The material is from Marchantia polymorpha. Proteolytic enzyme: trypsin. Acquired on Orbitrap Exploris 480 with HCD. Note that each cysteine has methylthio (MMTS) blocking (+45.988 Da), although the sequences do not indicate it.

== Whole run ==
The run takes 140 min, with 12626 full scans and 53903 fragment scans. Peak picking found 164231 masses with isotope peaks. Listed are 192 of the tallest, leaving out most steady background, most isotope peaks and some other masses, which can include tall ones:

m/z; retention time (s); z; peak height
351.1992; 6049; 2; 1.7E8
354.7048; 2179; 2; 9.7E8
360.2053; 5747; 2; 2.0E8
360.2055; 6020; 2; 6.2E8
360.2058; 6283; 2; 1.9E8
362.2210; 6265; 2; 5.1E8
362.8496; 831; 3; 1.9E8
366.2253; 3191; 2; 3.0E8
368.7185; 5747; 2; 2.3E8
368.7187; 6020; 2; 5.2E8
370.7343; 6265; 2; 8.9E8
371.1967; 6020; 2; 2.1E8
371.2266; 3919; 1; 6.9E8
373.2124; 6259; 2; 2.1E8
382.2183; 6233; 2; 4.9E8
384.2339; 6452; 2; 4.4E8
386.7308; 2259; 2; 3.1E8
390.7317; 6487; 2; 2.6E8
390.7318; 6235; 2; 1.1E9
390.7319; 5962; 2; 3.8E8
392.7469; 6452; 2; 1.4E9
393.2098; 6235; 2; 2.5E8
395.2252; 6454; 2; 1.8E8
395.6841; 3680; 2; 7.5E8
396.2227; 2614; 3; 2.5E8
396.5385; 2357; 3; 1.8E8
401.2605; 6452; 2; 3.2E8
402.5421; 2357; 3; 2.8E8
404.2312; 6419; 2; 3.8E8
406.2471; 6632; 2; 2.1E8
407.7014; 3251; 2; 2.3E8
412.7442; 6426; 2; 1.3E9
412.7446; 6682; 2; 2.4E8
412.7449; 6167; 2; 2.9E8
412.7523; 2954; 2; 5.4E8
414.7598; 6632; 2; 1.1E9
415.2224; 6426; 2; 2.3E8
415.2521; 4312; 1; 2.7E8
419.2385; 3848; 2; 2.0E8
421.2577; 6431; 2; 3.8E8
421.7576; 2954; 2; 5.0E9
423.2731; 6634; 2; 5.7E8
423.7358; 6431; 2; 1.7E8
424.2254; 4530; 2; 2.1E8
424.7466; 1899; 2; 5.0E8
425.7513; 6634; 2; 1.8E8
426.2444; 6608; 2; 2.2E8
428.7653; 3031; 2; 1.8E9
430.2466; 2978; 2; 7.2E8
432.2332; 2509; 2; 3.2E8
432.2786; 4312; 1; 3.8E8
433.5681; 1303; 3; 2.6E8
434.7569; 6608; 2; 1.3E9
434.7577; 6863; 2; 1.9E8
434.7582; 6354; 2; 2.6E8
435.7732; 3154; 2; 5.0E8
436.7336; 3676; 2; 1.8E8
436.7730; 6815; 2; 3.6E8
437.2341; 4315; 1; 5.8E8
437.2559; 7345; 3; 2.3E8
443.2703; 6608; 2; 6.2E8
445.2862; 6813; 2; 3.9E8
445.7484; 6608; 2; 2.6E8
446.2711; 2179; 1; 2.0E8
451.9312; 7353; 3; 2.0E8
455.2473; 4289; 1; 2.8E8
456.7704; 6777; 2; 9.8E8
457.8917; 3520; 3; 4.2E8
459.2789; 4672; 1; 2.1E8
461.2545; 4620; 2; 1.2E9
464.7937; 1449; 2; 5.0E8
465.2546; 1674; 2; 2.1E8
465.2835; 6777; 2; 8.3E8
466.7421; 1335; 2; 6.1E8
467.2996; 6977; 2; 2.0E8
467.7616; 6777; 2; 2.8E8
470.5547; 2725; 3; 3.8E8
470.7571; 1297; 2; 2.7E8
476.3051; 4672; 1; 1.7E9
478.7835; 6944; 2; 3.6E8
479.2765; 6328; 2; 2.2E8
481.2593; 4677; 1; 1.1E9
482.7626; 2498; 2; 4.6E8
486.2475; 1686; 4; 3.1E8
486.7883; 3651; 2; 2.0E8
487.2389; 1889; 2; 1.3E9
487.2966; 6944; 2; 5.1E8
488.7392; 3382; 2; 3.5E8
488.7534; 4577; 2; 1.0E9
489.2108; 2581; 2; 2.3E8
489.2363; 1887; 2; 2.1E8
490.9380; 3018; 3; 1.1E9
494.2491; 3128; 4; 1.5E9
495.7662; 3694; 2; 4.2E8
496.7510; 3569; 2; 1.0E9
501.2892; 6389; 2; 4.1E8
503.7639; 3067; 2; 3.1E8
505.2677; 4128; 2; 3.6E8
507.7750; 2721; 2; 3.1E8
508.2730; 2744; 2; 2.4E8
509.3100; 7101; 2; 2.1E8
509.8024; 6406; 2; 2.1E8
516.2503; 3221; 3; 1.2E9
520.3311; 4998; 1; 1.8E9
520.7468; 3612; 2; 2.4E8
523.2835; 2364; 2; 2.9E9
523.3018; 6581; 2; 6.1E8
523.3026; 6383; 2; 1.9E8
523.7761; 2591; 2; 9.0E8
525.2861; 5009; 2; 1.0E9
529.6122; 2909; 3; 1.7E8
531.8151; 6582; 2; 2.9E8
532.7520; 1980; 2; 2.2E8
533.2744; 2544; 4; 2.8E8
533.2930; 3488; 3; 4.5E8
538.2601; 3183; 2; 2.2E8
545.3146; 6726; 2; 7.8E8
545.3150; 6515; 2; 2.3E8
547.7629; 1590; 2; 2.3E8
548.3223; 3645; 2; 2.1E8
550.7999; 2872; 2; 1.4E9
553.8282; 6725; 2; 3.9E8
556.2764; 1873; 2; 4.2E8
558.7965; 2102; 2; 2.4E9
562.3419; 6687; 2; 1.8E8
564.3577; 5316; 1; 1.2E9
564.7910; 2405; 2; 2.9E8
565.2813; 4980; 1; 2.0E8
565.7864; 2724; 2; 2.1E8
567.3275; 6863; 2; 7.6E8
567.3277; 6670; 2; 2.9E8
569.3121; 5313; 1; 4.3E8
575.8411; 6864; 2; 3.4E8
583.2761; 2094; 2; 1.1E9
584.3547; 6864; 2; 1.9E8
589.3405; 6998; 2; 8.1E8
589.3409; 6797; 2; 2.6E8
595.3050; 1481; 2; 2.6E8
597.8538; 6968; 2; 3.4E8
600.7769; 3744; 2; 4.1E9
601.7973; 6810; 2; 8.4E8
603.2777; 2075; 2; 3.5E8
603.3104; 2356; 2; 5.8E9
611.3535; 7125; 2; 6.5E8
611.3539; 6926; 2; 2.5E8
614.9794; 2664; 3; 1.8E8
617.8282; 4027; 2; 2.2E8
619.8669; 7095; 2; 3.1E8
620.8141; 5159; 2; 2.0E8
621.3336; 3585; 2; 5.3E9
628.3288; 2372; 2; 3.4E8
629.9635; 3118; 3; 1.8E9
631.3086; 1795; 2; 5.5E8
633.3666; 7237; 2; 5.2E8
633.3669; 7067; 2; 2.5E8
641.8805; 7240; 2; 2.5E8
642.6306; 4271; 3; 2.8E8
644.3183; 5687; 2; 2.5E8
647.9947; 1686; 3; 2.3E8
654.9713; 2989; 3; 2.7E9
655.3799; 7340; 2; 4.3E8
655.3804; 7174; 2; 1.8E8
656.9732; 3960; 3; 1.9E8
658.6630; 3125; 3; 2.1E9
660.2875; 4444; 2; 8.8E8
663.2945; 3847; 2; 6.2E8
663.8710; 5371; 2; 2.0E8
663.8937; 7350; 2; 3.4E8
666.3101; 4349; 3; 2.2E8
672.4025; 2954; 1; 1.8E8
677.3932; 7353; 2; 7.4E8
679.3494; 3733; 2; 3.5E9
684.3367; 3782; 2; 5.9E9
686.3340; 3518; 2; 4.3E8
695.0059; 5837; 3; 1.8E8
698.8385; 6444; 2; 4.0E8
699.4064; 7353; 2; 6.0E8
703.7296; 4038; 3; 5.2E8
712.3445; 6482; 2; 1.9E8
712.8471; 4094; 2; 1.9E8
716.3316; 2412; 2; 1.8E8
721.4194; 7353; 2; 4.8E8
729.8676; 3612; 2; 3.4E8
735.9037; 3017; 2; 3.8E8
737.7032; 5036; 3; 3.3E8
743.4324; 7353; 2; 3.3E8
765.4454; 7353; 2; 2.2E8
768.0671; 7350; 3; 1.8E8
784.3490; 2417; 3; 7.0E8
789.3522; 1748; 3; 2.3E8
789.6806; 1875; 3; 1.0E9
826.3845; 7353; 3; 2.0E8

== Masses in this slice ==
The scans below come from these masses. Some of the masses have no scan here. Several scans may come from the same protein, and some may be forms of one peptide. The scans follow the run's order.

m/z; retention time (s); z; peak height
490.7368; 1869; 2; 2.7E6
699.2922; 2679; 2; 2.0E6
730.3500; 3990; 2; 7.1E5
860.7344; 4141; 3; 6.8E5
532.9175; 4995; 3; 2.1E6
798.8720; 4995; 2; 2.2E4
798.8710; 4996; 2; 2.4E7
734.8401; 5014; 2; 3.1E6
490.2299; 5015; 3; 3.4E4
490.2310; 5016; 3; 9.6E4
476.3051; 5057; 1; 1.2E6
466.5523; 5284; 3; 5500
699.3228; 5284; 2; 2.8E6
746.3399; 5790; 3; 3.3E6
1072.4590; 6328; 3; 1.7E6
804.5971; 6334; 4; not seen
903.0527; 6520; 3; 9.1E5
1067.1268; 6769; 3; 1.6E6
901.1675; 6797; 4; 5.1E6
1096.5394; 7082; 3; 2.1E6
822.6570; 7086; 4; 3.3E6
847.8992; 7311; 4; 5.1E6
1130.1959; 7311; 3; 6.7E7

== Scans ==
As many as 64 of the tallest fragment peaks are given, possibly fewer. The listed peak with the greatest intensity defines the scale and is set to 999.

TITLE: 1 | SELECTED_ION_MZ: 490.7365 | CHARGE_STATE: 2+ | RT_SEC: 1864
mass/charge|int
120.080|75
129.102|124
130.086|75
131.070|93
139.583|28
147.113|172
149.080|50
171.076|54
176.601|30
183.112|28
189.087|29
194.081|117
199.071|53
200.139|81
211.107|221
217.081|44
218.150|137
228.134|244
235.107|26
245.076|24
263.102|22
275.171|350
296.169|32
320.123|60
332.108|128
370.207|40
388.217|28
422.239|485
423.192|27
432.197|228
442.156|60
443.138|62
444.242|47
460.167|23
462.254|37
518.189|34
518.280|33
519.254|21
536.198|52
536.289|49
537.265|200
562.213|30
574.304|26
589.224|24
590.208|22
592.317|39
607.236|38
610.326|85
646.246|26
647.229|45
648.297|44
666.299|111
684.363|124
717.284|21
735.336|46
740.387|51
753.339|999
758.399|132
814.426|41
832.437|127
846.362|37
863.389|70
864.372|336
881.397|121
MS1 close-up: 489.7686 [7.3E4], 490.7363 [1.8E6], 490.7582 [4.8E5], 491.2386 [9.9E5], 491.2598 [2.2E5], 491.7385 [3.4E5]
Candidate: VQSEDFGAK
Probability: 99%
Marked peaks:
ion	m/z
imm F	120.080
y1-H2O	129.102
y1-NH3	130.086
y1	147.113
int SE-CO	189.087
int SE-H2O	199.071
a2	200.139
b2-NH3	211.107
int SE	217.081
y2	218.150
b2	228.134
int DF-CO	235.107
int ED	245.076
int DF	263.102
y3	275.171
int DFG	320.123
int SED	332.108
y4	422.239
y8-H2O++	432.197
int QSED	460.167
y5-H2O	519.254
y5	537.265
y6-H2O	648.297
y7-H2O	735.336
y7	753.339
y8-H2O	863.389
y8-NH3	864.372
y8	881.397

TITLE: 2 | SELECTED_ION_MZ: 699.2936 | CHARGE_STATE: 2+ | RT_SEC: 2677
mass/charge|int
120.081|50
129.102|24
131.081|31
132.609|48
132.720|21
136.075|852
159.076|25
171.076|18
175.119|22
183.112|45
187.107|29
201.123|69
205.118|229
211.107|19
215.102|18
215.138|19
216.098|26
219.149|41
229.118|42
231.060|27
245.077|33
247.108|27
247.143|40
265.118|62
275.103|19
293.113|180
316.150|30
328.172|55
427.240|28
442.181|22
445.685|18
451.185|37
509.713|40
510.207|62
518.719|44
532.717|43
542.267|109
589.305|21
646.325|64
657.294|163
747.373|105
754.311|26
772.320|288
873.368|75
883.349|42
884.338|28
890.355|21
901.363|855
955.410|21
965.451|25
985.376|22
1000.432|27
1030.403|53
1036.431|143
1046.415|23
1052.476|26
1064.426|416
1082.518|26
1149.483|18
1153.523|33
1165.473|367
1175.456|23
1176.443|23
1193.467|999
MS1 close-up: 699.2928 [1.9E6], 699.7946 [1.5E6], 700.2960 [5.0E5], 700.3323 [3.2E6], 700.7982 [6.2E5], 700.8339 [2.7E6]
Candidate: GNRVDDDEYEVS
Probability: 99%
Marked peaks:
ion	m/z
imm Y	136.075
y2-H2O	187.107
int EV-CO	201.123
y2	205.118
int EV-H2O	211.107
int VD	215.102
int EV	229.118
int DD	231.060
int DE	245.077
int EY-CO	265.118
int EY-H2O	275.103
int EY	293.113
y3-H2O	316.150
b3	328.172
b4	427.240
b8-H2O++	442.181
b8++	451.185
b9++	532.717
b5	542.267
b6	657.294
b7-H2O	754.311
b7	772.320
a8	873.368
b8-H2O	883.349
b8-NH3	884.338
b8	901.363
a9	1036.431
b9-H2O	1046.415
b9	1064.426
a10	1165.473
b10-H2O	1175.456
b10-NH3	1176.443
b10	1193.467

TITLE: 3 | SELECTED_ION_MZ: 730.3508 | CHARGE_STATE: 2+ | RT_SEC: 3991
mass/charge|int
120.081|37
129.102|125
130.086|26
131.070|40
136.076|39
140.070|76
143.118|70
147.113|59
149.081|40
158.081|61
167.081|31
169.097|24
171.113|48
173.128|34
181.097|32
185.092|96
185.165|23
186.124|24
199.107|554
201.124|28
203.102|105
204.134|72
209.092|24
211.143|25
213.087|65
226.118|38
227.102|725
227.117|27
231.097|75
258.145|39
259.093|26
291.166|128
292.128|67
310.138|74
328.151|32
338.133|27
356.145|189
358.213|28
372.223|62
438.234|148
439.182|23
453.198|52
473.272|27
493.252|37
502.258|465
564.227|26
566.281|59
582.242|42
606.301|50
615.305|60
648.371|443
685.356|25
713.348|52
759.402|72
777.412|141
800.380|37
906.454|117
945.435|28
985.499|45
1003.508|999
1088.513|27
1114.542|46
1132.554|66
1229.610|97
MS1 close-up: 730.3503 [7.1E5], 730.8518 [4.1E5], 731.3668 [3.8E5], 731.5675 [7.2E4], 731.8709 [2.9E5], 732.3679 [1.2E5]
Candidate: ETPEPEEPIFSGK
Probability: 99%
Marked peaks:
ion	m/z
imm F	120.081
y1-H2O	129.102
y1-NH3	130.086
y1	147.113
int TP-CO	171.113
int TP-H2O	181.097
y2-H2O	186.124
int TP	199.107
a2	203.102
y2	204.134
int PE-H2O	209.092
int PI	211.143
b2-H2O	213.087
int PE	227.102
b2	231.097
int EE	259.093
y3	291.166
int FSG	292.128
b3-H2O	310.138
b3	328.151
int EPE-H2O	338.133
int EPE	356.145
int PIF	358.213
y4	438.234
b4-H2O	439.182
int PEPE	453.198
y9-H2O++	493.252
y9++	502.258
int PEEPI	566.281
int PEPEE	582.242
y11-H2O++	606.301
y11++	615.305
y6	648.371
int PEEPIF	713.348
y7-H2O	759.402
y7	777.412
y8	906.454
y9-H2O	985.499
y9	1003.508
y10-H2O	1114.542
y10	1132.554
y11	1229.610

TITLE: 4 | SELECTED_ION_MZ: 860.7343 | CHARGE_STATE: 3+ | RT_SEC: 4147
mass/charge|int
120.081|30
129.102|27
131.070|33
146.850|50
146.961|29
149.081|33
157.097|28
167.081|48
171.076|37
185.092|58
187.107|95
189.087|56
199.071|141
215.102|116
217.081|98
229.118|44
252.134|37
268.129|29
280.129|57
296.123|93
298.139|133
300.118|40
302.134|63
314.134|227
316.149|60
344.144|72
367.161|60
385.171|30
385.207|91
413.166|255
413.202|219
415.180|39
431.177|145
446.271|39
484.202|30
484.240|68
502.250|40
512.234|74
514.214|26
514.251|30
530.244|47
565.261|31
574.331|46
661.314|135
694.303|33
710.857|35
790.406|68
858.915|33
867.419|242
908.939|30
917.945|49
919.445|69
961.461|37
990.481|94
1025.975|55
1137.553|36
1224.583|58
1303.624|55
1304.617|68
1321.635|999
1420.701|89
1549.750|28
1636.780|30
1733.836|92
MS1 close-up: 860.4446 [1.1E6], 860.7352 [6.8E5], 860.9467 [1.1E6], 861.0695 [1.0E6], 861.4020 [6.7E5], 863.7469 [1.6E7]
Candidate: ESVDVESTPSEVPSFAEESGAGNKK
Probability: 99%
Marked peaks:
ion	m/z
imm F	120.081
y1-H2O	129.102
int PS-CO	157.097
int PS-H2O	167.081
int PS	185.092
int SV	187.107
a2	189.087
b2-H2O	199.071
int VD	215.102
b2	217.081
int VE	229.118
int PSE-H2O	296.123
b3-H2O	298.139
int SVD	302.134
int PSE	314.134
b3	316.149
int DVE	344.144
b4-H2O	413.166
int PSEV	413.202
int ESTP	415.180
b4	431.177
y4	446.271
a5	502.250
b5-H2O	512.234
b5	530.244
y6	574.331
y13++	661.314
y14++	710.857
y8	790.406
y17-NH3++	858.915
y17++	867.419
y18-H2O++	908.939
y18++	917.945
y9	919.445
y19++	961.461
y10	990.481
y20++	1025.975
y11	1137.553
y12	1224.583
y13-H2O	1303.624
y13-NH3	1304.617
y13	1321.635
y14	1420.701
y15	1549.750
y16	1636.780
y17	1733.836

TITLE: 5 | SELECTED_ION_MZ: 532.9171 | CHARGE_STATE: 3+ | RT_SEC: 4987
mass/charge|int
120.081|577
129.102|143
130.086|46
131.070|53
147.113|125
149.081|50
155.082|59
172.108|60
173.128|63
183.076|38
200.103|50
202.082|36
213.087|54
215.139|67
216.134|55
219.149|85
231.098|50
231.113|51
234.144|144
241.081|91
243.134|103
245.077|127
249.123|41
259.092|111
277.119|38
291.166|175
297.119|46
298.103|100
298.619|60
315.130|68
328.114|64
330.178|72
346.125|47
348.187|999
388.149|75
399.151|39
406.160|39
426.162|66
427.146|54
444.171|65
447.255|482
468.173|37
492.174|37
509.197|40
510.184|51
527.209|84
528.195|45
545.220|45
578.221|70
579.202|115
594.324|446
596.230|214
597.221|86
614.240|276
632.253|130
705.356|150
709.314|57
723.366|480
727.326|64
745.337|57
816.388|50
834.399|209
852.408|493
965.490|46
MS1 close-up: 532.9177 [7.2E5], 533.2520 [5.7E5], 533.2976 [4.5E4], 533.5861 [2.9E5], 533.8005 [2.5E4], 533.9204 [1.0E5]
Candidate: QADETSLEEFVGGSK
Probability: 99%
Marked peaks:
ion	m/z
imm F	120.081
y1-H2O	129.102
y1-NH3	130.086
y1	147.113
a2	172.108
b2-NH3	183.076
b2	200.103
int GGS	202.082
int ET-H2O	213.087
int LE-CO	215.139
y2-H2O	216.134
int ET	231.098
y2	234.144
int EE-H2O	241.081
int LE	243.134
int DE	245.077
int EF-CO	249.123
int EE	259.092
int EF	277.119
y3	291.166
b3-H2O	297.119
b3-NH3	298.103
b3	315.130
int DET-H2O	328.114
y4-H2O	330.178
int DET	346.125
y4	348.187
int EEF-H2O	388.149
int EEF	406.160
b4-H2O	426.162
b4-NH3	427.146
b4	444.171
y5	447.255
b5-H2O	527.209
b5-NH3	528.195
b5	545.220
y6	594.324
b6-H2O	614.240
b6	632.253
y7-H2O	705.356
y7	723.366
b7-H2O	727.326
b7	745.337
y8-H2O	834.399
y8	852.408
y9	965.490

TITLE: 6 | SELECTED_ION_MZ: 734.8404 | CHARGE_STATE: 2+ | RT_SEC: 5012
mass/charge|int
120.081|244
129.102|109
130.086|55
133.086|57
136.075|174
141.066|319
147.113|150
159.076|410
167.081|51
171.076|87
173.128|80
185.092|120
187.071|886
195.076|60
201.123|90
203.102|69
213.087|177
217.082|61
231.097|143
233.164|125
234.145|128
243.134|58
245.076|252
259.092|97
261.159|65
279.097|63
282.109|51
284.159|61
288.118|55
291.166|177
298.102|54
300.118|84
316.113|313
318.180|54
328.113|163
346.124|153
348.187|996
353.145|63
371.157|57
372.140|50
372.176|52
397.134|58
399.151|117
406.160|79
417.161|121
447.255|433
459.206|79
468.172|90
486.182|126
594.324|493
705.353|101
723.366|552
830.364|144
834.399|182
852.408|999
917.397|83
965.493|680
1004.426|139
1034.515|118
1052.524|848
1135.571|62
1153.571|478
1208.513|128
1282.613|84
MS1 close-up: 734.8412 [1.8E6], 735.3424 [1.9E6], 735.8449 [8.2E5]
Relative to scan 5, this peptide measures about 128.06 Da lighter. The peaks in common include that scan's y2, y3, y4, y5, y6, y7, y8 and y9. Moved by the same mass: scan 5's b3 to 187.071 (b2 here), b4 to 316.113 (b3 here), b5 to 417.161 (b4 here).
Candidate: ADETSLEEFVGGSK
Probability: 99%
Marked peaks:
ion	m/z
imm F	120.081
y1-H2O	129.102
y1-NH3	130.086
y1	147.113
a2	159.076
int SL-CO	173.128
b2	187.071
int SL	201.123
int ET-CO	203.102
int ET-H2O	213.087
int DE-CO	217.082
int ET	231.097
y2	234.145
int LE	243.134
int DE	245.076
int EE	259.092
a3	288.118
y3	291.166
b3-H2O	298.102
b3	316.113
int DET-H2O	328.113
int DET	346.124
y4	348.187
int LEE	372.176
b4-H2O	399.151
int EEF	406.160
b4	417.161
y5	447.255
int SLEE	459.206
b5-H2O	486.182
y6	594.324
y7-H2O	705.353
y7	723.366
y8-H2O	834.399
y8	852.408
y9	965.493
b9-H2O	1004.426
y10-H2O	1034.515
y10	1052.524
y11-H2O	1135.571
y11	1153.571
y12	1282.613

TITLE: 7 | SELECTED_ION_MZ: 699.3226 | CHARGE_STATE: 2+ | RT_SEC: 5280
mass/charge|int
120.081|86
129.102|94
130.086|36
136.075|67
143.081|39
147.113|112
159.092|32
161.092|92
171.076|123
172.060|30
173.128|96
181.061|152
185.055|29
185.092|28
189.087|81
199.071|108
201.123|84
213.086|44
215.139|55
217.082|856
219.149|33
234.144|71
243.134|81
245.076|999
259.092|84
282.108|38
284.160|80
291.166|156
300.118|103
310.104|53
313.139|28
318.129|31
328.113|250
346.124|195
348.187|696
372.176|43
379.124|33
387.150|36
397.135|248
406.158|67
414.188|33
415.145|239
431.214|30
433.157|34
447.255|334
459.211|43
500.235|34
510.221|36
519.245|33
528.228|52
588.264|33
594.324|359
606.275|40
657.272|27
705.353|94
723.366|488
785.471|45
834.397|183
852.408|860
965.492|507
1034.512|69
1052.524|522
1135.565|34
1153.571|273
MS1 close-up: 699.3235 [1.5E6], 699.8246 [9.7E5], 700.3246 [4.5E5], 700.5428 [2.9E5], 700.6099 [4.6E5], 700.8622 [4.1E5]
Against scan 6, this peptide measures about 71.04 Da lighter. Recurring here: that scan's y4, y5, y6, y7, y8, y9, y10 and y11. Moved by the same mass: that scan's b3 to 245.076 (b2 here), b4 to 346.124 (b3 here).
Candidate: DETSLEEFVGGSK
Probability: 99%
Marked peaks:
ion	m/z
imm F	120.081
y1-H2O	129.102
y1-NH3	130.086
y1	147.113
int TS-CO	161.092
int TS-H2O	171.076
int SL-CO	173.128
int TS	189.087
int SL	201.123
int LE-CO	215.139
a2	217.082
y2	234.144
int LE	243.134
b2	245.076
int EE	259.092
y3	291.166
a3	318.129
b3-H2O	328.113
b3	346.124
y4	348.187
int LEE	372.176
int EEF	406.158
b4-H2O	415.145
int ETSL	431.214
b4	433.157
y5	447.255
int SLEE	459.211
int LEEF	519.245
b5-H2O	528.228
y6	594.324
b6-H2O	657.272
y7-H2O	705.353
y7	723.366
y8-H2O	834.397
y8	852.408
y9	965.492
y10-H2O	1034.512
y10	1052.524
y11-H2O	1135.565
y11	1153.571

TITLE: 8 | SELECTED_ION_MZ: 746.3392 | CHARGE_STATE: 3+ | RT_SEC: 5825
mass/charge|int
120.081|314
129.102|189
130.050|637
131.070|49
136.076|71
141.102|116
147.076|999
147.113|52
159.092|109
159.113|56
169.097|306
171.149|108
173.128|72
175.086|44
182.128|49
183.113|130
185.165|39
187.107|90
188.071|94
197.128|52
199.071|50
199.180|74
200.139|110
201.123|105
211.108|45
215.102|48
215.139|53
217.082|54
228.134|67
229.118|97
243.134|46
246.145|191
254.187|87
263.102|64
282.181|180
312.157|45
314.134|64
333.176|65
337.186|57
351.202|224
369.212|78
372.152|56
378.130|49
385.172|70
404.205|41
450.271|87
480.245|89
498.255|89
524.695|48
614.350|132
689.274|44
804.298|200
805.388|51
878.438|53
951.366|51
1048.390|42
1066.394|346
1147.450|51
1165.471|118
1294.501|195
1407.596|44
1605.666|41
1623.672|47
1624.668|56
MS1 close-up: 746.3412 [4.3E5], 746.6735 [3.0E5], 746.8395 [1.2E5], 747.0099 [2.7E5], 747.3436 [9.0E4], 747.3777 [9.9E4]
Candidate: GTKGDDDDFDVEISEPAISVQ
Probability: 99%
Marked peaks:
ion	m/z
imm F	120.081
y1-NH3	130.050
int PA-CO	141.102
y1	147.076
int SV-CO	159.113
int PA	169.097
int IS-CO	173.128
int IS-H2O	183.113
int SV	187.107
int SE-H2O	199.071
int IS	201.123
int DV	215.102
int EI-CO	215.139
int SE	217.082
y2-H2O	228.134
y2-NH3	229.118
int EI	243.134
y2	246.145
int DF	263.102
int PAI	282.181
int SEP	314.134
y3	333.176
int PAIS	369.212
int DDF	378.130
int SEPA	385.172
b10-H2O++	524.695
y6	614.350
b7	689.274
b8	804.298
b9	951.366
b10-H2O	1048.390
b10	1066.394
b11-H2O	1147.450
b11	1165.471
b12	1294.501
b13	1407.596
b15-H2O	1605.666
b15	1623.672
b15 13C	1624.668

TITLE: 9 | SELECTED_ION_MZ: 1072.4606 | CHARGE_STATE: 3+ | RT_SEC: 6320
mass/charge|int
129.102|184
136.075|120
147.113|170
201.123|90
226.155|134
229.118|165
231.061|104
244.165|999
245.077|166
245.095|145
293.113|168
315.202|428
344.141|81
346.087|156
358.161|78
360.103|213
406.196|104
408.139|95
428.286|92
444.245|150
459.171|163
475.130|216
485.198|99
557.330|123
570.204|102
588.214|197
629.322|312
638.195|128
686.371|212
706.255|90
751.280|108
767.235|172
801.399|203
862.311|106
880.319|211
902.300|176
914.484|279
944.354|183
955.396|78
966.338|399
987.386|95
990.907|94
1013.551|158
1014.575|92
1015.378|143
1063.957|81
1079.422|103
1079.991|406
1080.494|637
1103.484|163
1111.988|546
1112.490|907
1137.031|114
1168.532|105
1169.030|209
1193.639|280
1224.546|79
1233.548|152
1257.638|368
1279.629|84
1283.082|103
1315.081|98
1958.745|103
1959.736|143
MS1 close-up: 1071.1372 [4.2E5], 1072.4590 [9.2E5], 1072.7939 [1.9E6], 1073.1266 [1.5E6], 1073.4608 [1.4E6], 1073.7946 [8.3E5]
Candidate: LDDDEYELPGSNEAGSEDPM[+15.9949]VIDELEAPK with a sodium ion in place of a proton (+21.982 Da); the site is not settled
Probability: 85%
Marked peaks:
ion	m/z
y1-H2O	129.102
imm Y	136.075
y1	147.113
a2	201.123
y2-H2O	226.155
b2	229.118
int DD	231.061
y2	244.165
int DE	245.077
int PM[+15.9949]	245.095
int EY	293.113
y3	315.202
b3	344.141
int DDD	346.087
int IDE	358.161
int DDE	360.103
int YEL	406.196
int DEY	408.139
y4	444.245
b4	459.171
int DDDE	475.130
y5	557.330
b5-H2O	570.204
b5	588.214
y11++	629.322
y6	686.371
b6	751.280
y7	801.399
b7-H2O	862.311
b7	880.319
y8	914.484
y9	1013.551
y21-CH4SO++	1079.991
y21-CH4SO++ 13C	1080.494
y21-NH3++	1103.484
y21++	1111.988
y21++ 13C	1112.490
y22++	1168.532
y22++ 13C	1169.030
y11-CH4SO	1193.639
y23-NH3++	1224.546
y11	1257.638
b18	1958.745
b18 13C	1959.736

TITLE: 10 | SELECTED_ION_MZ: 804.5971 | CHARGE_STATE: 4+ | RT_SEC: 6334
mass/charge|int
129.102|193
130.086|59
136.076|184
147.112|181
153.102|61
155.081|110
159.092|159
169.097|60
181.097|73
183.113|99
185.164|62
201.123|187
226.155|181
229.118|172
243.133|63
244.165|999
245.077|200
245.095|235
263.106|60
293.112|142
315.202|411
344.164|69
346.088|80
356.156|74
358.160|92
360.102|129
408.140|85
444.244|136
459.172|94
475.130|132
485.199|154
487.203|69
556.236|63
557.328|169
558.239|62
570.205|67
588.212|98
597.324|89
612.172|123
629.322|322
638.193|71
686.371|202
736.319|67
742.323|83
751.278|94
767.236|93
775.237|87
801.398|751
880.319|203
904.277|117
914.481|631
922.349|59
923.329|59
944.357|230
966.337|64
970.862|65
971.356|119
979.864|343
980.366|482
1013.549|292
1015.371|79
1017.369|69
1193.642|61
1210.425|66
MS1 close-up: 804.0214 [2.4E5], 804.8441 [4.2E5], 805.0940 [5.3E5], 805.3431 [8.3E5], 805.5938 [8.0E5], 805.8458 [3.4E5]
Same neutral mass as scan 9, at another charge and at about the same time. A modification may sit on another residue here, which would move the fragments between the two sites. The peaks in common include that scan's y3, y4, y5, y6, y7, y8, y9 and y11++.
Candidate: LDDDEYELPGSNEAGSEDPM[+15.9949]VIDELEAPK with a sodium ion in place of a proton (+21.982 Da) (unlocalised)
Probability: 85%
Marked peaks:
ion	m/z
y1-H2O	129.102
y1-NH3	130.086
imm Y	136.076
y1	147.112
int PG	155.081
int AP	169.097
a2	201.123
y2-H2O	226.155
b2	229.118
int EL	243.133
y2	244.165
int DE	245.077
int PM[+15.9949]	245.095
int EY	293.112
y3	315.202
int PM[+15.9949]V	344.164
int DDD	346.088
int PGSN	356.156
int IDE	358.160
int DDE	360.102
int DEY	408.140
y4	444.244
b4	459.172
int DDDE	475.130
int PGSNE	485.199
int DELE	487.203
int PGSNEA	556.236
y5	557.328
b5-H2O	570.205
b5	588.212
y11-CH4SO++	597.324
y11++	629.322
y6	686.371
b6	751.278
y7	801.398
b7	880.319
y8	914.481
y9	1013.549
y11-CH4SO	1193.642

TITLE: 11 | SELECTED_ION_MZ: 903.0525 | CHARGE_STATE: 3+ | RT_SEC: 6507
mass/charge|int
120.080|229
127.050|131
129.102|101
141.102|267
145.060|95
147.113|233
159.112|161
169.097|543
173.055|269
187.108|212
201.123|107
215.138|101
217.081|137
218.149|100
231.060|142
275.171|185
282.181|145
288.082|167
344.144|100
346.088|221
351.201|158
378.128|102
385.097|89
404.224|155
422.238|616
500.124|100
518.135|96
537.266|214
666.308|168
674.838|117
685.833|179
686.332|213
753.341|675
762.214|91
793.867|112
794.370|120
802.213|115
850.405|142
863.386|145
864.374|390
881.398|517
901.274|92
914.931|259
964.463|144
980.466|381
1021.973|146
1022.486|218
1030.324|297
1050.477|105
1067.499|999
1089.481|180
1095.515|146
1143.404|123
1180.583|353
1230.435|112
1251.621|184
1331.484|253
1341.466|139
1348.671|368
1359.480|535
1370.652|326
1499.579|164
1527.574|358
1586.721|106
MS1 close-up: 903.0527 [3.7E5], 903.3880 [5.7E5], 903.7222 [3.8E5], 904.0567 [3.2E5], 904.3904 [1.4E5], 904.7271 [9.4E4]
Against scan 1, the neutral mass is about 1726.68 Da heavier. Recurring here: scan 1's y1, y2, y3, y4, y5, y7 and y8.
Candidate: GDDDDFDVEISEPAISVQSEDFGAK plus a sodium ion in place of a proton (+21.982 Da), site not determined
Probability: 90%
Marked peaks:
ion	m/z
imm F	120.080
y1-H2O	129.102
int PA-CO	141.102
a2	145.060
y1	147.113
int SV-CO	159.112
int PA	169.097
b2	173.055
int SV	187.108
y2-NH3	201.123
int SE	217.081
y2	218.149
int DD	231.060
y3	275.171
int PAI	282.181
b3	288.082
int DVE	344.144
int DDD	346.088
int DDF	378.128
b4-H2O	385.097
y4	422.238
b5-H2O	500.124
b5	518.135
y5	537.266
y6	666.308
y13++	674.838
y7	753.341
b7-H2O	762.214
y15++	793.867
y15++ 13C	794.370
y16++	850.405
y8-H2O	863.386
y8-NH3	864.374
y8	881.398
y17++	914.931
y18++	964.463
y9	980.466
y19++	1021.973
y10-NH3	1050.477
y10	1067.499
y20++	1095.515
y11	1180.583
y12	1251.621
a12	1331.484
b12-H2O	1341.466
y13	1348.671
b12	1359.480
a14	1499.579
b14	1527.574
y15	1586.721

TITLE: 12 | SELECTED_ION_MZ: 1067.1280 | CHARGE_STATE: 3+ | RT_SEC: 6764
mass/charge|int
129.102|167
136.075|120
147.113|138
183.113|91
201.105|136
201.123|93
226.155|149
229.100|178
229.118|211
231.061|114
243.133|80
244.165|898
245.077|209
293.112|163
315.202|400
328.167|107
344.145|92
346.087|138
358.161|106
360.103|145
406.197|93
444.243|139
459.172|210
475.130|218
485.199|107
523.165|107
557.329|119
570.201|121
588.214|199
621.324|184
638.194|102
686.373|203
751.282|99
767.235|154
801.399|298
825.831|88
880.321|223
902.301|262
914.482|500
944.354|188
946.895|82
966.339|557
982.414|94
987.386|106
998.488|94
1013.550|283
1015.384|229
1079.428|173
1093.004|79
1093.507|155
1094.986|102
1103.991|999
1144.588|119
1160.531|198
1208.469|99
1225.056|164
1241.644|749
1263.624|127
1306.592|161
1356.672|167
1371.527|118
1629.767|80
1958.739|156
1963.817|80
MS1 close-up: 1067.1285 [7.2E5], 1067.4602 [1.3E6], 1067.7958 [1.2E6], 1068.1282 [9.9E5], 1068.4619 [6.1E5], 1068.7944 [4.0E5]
Compared with scan 10, this peptide measures about 16.00 Da lighter. The peaks in common include scan 10's y2, y3, y4, y5, y6, y7, y8 and y9. Moved by the same mass, divided by the ion's charge: scan 10's y11++ to 621.324.
Candidate: LDDDEYELPGSNEAGSEDPMVIDELEAPK with a sodium ion in place of a proton (+21.982 Da); the site is not settled
Probability: 90%
Marked peaks:
ion	m/z
y1-H2O	129.102
imm Y	136.075
y1	147.113
int PM-CO	201.105
a2	201.123
y2-H2O	226.155
int PM	229.100
b2	229.118
int DD	231.061
int EL	243.133
y2	244.165
int DE	245.077
int EY	293.112
y3	315.202
int PMV	328.167
b3	344.145
int DDD	346.087
int IDE	358.161
int DDE	360.103
int YEL	406.197
y4	444.243
b4	459.172
int DDDE	475.130
int DDEY	523.165
y5	557.329
b5-H2O	570.201
b5	588.214
y11++	621.324
y6	686.373
b6	751.282
y7	801.399
b7	880.321
y8	914.482
y9	1013.550
y21-H2O++	1094.986
y21++	1103.991
y10	1144.588
y22++	1160.531
y23++	1225.056
y11	1241.644
y24++	1306.592
y12	1356.672
y15	1629.767
b18	1958.739

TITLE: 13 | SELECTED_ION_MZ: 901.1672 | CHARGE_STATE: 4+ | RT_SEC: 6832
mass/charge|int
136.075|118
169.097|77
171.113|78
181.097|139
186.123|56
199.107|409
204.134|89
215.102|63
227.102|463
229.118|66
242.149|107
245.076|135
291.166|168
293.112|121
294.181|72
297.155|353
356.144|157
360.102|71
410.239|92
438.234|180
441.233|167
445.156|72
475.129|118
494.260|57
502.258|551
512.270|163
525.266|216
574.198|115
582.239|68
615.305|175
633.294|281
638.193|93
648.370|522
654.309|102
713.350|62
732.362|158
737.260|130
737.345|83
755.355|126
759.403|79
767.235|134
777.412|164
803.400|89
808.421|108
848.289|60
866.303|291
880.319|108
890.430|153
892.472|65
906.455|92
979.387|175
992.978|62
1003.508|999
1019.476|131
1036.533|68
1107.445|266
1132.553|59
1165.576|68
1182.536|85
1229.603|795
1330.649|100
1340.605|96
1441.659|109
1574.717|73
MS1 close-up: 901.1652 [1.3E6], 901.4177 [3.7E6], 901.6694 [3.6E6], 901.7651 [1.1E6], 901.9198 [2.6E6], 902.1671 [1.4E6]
Against scan 3, this peptide measures about 2141.95 Da heavier. Shared peaks include that scan's y6, y7, y8, y9, y9++, y10, y11 and y11++.
Candidate: VDDDEYELQPTIEAPAQLDETPEPEEPIFSGK
Probability: 99%
Marked peaks:
ion	m/z
imm Y	136.075
int AP	169.097
int PT-CO	171.113
int PT-H2O	181.097
y2-H2O	186.123
int PT	199.107
y2	204.134
b2	215.102
int PE	227.102
int LD	229.118
int LQ	242.149
int DE	245.076
y3	291.166
int EY	293.112
int PAQ	297.155
int EPE	356.144
int DDE	360.102
int PAQL	410.239
y4	438.234
int PTIE	441.233
b4	445.156
int DDDE	475.129
y9++	502.258
int PTIEA	512.270
int PAQLD	525.266
b5	574.198
int PEPEE	582.239
y11++	615.305
y6	648.370
int PAQLDE	654.309
int PEEPIF	713.350
b6	737.260
y7-H2O	759.403
y7	777.412
b7-H2O	848.289
b7	866.303
y8	906.455
b8	979.387
y9	1003.508
y19-NH3++	1019.476
b9	1107.445
y10	1132.553
y11	1229.603
y12	1330.649
y14	1574.717

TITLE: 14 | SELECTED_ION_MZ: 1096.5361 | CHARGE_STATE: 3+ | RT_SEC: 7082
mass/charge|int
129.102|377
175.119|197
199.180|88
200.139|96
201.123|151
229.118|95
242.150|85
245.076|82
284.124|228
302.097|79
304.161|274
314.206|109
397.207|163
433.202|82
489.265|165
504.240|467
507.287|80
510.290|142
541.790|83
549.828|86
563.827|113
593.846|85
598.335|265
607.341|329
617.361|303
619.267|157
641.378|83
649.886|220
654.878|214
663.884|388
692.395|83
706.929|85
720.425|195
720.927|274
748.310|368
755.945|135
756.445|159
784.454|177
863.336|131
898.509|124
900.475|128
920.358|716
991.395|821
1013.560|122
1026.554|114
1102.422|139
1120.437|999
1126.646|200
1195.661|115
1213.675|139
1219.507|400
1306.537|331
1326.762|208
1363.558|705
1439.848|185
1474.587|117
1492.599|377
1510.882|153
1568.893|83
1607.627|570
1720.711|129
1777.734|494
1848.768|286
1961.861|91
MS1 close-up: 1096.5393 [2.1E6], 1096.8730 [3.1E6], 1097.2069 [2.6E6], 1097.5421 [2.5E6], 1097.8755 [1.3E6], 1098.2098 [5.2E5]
Candidate: KATSTKPADLLSLLAGLDEGSVEAGDEDAEER
Probability: 99%
Marked peaks:
ion	m/z
y1	175.119
b2	200.139
int LS	201.123
int DL	229.118
int LAG	242.150
int DE	245.076
int PAD	284.124
int DEG	302.097
y2	304.161
int LLS	314.206
int PADL	397.207
y3	433.202
b5	489.265
y4	504.240
b10++	507.287
int PADLL	510.290
b11++	563.827
b12-H2O++	598.335
b12++	607.341
b6	617.361
y5	619.267
b13-H2O++	654.878
b13++	663.884
b14++	720.425
b14++ 13C	720.927
y6	748.310
b15++	755.945
b15++ 13C	756.445
b16++	784.454
y7	863.336
b18++	898.509
b9	900.475
y8	920.358
y9	991.395
b10	1013.560
y10-H2O	1102.422
y10	1120.437
b11	1126.646
b12-H2O	1195.661
b12	1213.675
y11	1219.507
y12	1306.537
b13	1326.762
y13	1363.558
b14	1439.848
y14-H2O	1474.587
y14	1492.599
b15	1510.882
y15	1607.627
y16	1720.711
y17	1777.734
y18	1848.768
y19	1961.861

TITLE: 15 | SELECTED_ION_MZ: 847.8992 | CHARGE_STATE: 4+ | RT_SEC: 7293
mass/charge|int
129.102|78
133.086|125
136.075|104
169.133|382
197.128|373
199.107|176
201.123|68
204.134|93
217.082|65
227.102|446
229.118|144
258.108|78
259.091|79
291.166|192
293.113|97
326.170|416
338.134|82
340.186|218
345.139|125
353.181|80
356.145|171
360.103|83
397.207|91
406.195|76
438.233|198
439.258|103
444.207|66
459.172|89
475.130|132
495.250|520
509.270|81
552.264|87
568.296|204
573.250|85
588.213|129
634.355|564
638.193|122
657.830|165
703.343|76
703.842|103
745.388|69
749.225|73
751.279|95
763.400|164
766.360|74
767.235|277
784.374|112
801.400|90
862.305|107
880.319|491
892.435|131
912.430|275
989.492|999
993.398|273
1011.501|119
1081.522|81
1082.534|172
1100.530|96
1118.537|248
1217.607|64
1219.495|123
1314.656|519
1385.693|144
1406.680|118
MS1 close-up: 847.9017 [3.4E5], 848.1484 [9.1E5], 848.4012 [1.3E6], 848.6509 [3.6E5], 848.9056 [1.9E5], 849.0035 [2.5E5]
Candidate: IDDDEYEIPELVESEQVAPVEPEEPVFSGK
Probability: 99%
Marked peaks:
ion	m/z
y1-H2O	129.102
imm Y	136.075
int PV-CO	169.133
int PV	197.128
int PE-CO	199.107
a2	201.123
y2	204.134
int ES	217.082
int PE	227.102
b2	229.118
int EQ	258.108
int EE	259.091
y3	291.166
int EY	293.113
int PVE	326.170
int EPE-H2O	338.134
int EIP	340.186
int SEQ	345.139
int EPE	356.145
int DDE	360.103
int APVE	397.207
int YEI	406.195
y4	438.233
int PELV	439.258
int SEQV	444.207
b4	459.172
int DDDE	475.130
y9++	495.250
int PVEPE	552.264
int PELVE	568.296
b5	588.213
y6	634.355
y12++	657.830
y7-H2O	745.388
b6	751.279
y7	763.400
b7-H2O	862.305
b7	880.319
y8	892.435
y9	989.492
b8	993.398
y10-H2O	1100.530
y10	1118.537
y11	1217.607
b10	1219.495
y12	1314.656
y13	1385.693

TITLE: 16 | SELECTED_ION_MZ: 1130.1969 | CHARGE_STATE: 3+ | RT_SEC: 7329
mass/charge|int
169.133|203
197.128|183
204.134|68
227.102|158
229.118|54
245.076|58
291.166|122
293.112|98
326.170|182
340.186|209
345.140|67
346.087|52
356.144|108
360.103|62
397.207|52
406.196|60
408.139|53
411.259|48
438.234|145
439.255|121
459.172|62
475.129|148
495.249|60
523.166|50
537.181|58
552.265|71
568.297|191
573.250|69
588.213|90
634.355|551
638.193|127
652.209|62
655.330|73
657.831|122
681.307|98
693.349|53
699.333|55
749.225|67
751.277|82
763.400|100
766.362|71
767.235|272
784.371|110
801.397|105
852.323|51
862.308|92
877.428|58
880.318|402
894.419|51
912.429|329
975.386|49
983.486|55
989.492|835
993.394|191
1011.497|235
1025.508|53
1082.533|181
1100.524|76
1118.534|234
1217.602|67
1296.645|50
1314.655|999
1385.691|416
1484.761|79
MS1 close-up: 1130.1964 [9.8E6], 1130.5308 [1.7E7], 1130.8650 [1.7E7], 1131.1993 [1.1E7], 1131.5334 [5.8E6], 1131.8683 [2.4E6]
The same neutral mass as scan 15, at another charge. The peaks in common include that scan's y7, y9, y9++, y10, y11, y12, y12++ and y13.
Candidate: IDDDEYEIPELVESEQVAPVEPEEPVFSGK
Probability: 99%
Marked peaks:
ion	m/z
int PV-CO	169.133
int PV	197.128
y2	204.134
int PE	227.102
b2	229.118
int DE	245.076
y3	291.166
int EY	293.112
int PVE	326.170
int EIP	340.186
int SEQ	345.140
int DDD	346.087
int EPE	356.144
int DDE	360.103
int APVE	397.207
int YEI	406.196
int DEY	408.139
y4	438.234
int PELV	439.255
b4	459.172
int DDDE	475.129
y9++	495.249
int DDEY	523.166
int DEYE	537.181
int PVEPE	552.265
int PELVE	568.297
b5	588.213
y6	634.355
int PELVES	655.330
y12++	657.831
int PVEPEE	681.307
y13++	693.349
int PEEPVF	699.333
b6	751.277
y7	763.400
a7	852.323
b7-H2O	862.308
b7	880.318
b8-H2O	975.386
y9	989.492
b8	993.394
y10-H2O	1100.524
y10	1118.534
y11	1217.602
y12-H2O	1296.645
y12	1314.655
y13	1385.691
y14	1484.761

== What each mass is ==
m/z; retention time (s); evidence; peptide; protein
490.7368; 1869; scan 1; VQSEDFGAK; Eukaryotic translation initiation factor 5B (A0A176VVP8)
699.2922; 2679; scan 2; GNRVDDDEYEVS; Eukaryotic translation initiation factor 5B (A0A176VVP8)
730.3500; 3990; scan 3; ETPEPEEPIFSGK; Eukaryotic translation initiation factor 5B (A0A176VVP8)
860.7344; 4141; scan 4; ESVDVESTPSEVPSFAEESGAGNKK; Eukaryotic translation initiation factor 5B (A0A176VVP8)
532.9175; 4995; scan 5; QADETSLEEFVGGSK; Eukaryotic translation initiation factor 5B (A0A176VVP8)
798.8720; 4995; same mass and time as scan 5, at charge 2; QADETSLEEFVGGSK; Eukaryotic translation initiation factor 5B (A0A176VVP8)
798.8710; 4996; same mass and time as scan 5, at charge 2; QADETSLEEFVGGSK; Eukaryotic translation initiation factor 5B (A0A176VVP8)
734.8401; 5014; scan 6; ADETSLEEFVGGSK; Eukaryotic translation initiation factor 5B (A0A176VVP8)
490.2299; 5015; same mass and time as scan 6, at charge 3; ADETSLEEFVGGSK; Eukaryotic translation initiation factor 5B (A0A176VVP8)
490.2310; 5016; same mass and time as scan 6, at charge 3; ADETSLEEFVGGSK; Eukaryotic translation initiation factor 5B (A0A176VVP8)
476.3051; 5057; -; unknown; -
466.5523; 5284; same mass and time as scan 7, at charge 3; DETSLEEFVGGSK; Eukaryotic translation initiation factor 5B (A0A176VVP8)
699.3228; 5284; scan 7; DETSLEEFVGGSK; Eukaryotic translation initiation factor 5B (A0A176VVP8)
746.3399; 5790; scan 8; GTKGDDDDFDVEISEPAISVQ; Eukaryotic translation initiation factor 5B (A0A176VVP8)
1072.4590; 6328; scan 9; LDDDEYELPGSNEAGSEDPM[+15.9949]VIDELEAPK with a sodium ion in place of a proton (+21.982 Da) (unlocalised); Eukaryotic translation initiation factor 5B (A0A176VVP8)
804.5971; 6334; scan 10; LDDDEYELPGSNEAGSEDPM[+15.9949]VIDELEAPK and a sodium ion in place of a proton (+21.982 Da), position not fixed by the fragments; Eukaryotic translation initiation factor 5B (A0A176VVP8)
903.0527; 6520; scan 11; GDDDDFDVEISEPAISVQSEDFGAK, carrying a sodium ion in place of a proton (+21.982 Da) at an undetermined site; Eukaryotic translation initiation factor 5B (A0A176VVP8)
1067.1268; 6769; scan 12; LDDDEYELPGSNEAGSEDPMVIDELEAPK and a sodium ion in place of a proton (+21.982 Da), position not fixed by the fragments; Eukaryotic translation initiation factor 5B (A0A176VVP8)
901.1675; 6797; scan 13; VDDDEYELQPTIEAPAQLDETPEPEEPIFSGK; Eukaryotic translation initiation factor 5B (A0A176VVP8)
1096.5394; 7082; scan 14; KATSTKPADLLSLLAGLDEGSVEAGDEDAEER; Eukaryotic translation initiation factor 5B (A0A176VVP8)
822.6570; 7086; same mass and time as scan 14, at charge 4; KATSTKPADLLSLLAGLDEGSVEAGDEDAEER; Eukaryotic translation initiation factor 5B (A0A176VVP8)
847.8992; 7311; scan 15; IDDDEYEIPELVESEQVAPVEPEEPVFSGK; Eukaryotic translation initiation factor 5B (A0A176VVP8)
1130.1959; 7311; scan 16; IDDDEYEIPELVESEQVAPVEPEEPVFSGK; Eukaryotic translation initiation factor 5B (A0A176VVP8)

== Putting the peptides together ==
- Scans 1, 2, 3, 4, 5, 6, 7, 8, 9, 10, 11, 12, 13, 14, 15 and 16: 13 peptides of Eukaryotic translation initiation factor 5B (AXG93_4242s1090, A0A176VVP8). These scans cover residues 104-118, 128-164, 172-199, 212-241, 254-285, 298-326 and 335-366 of its 1601 residues.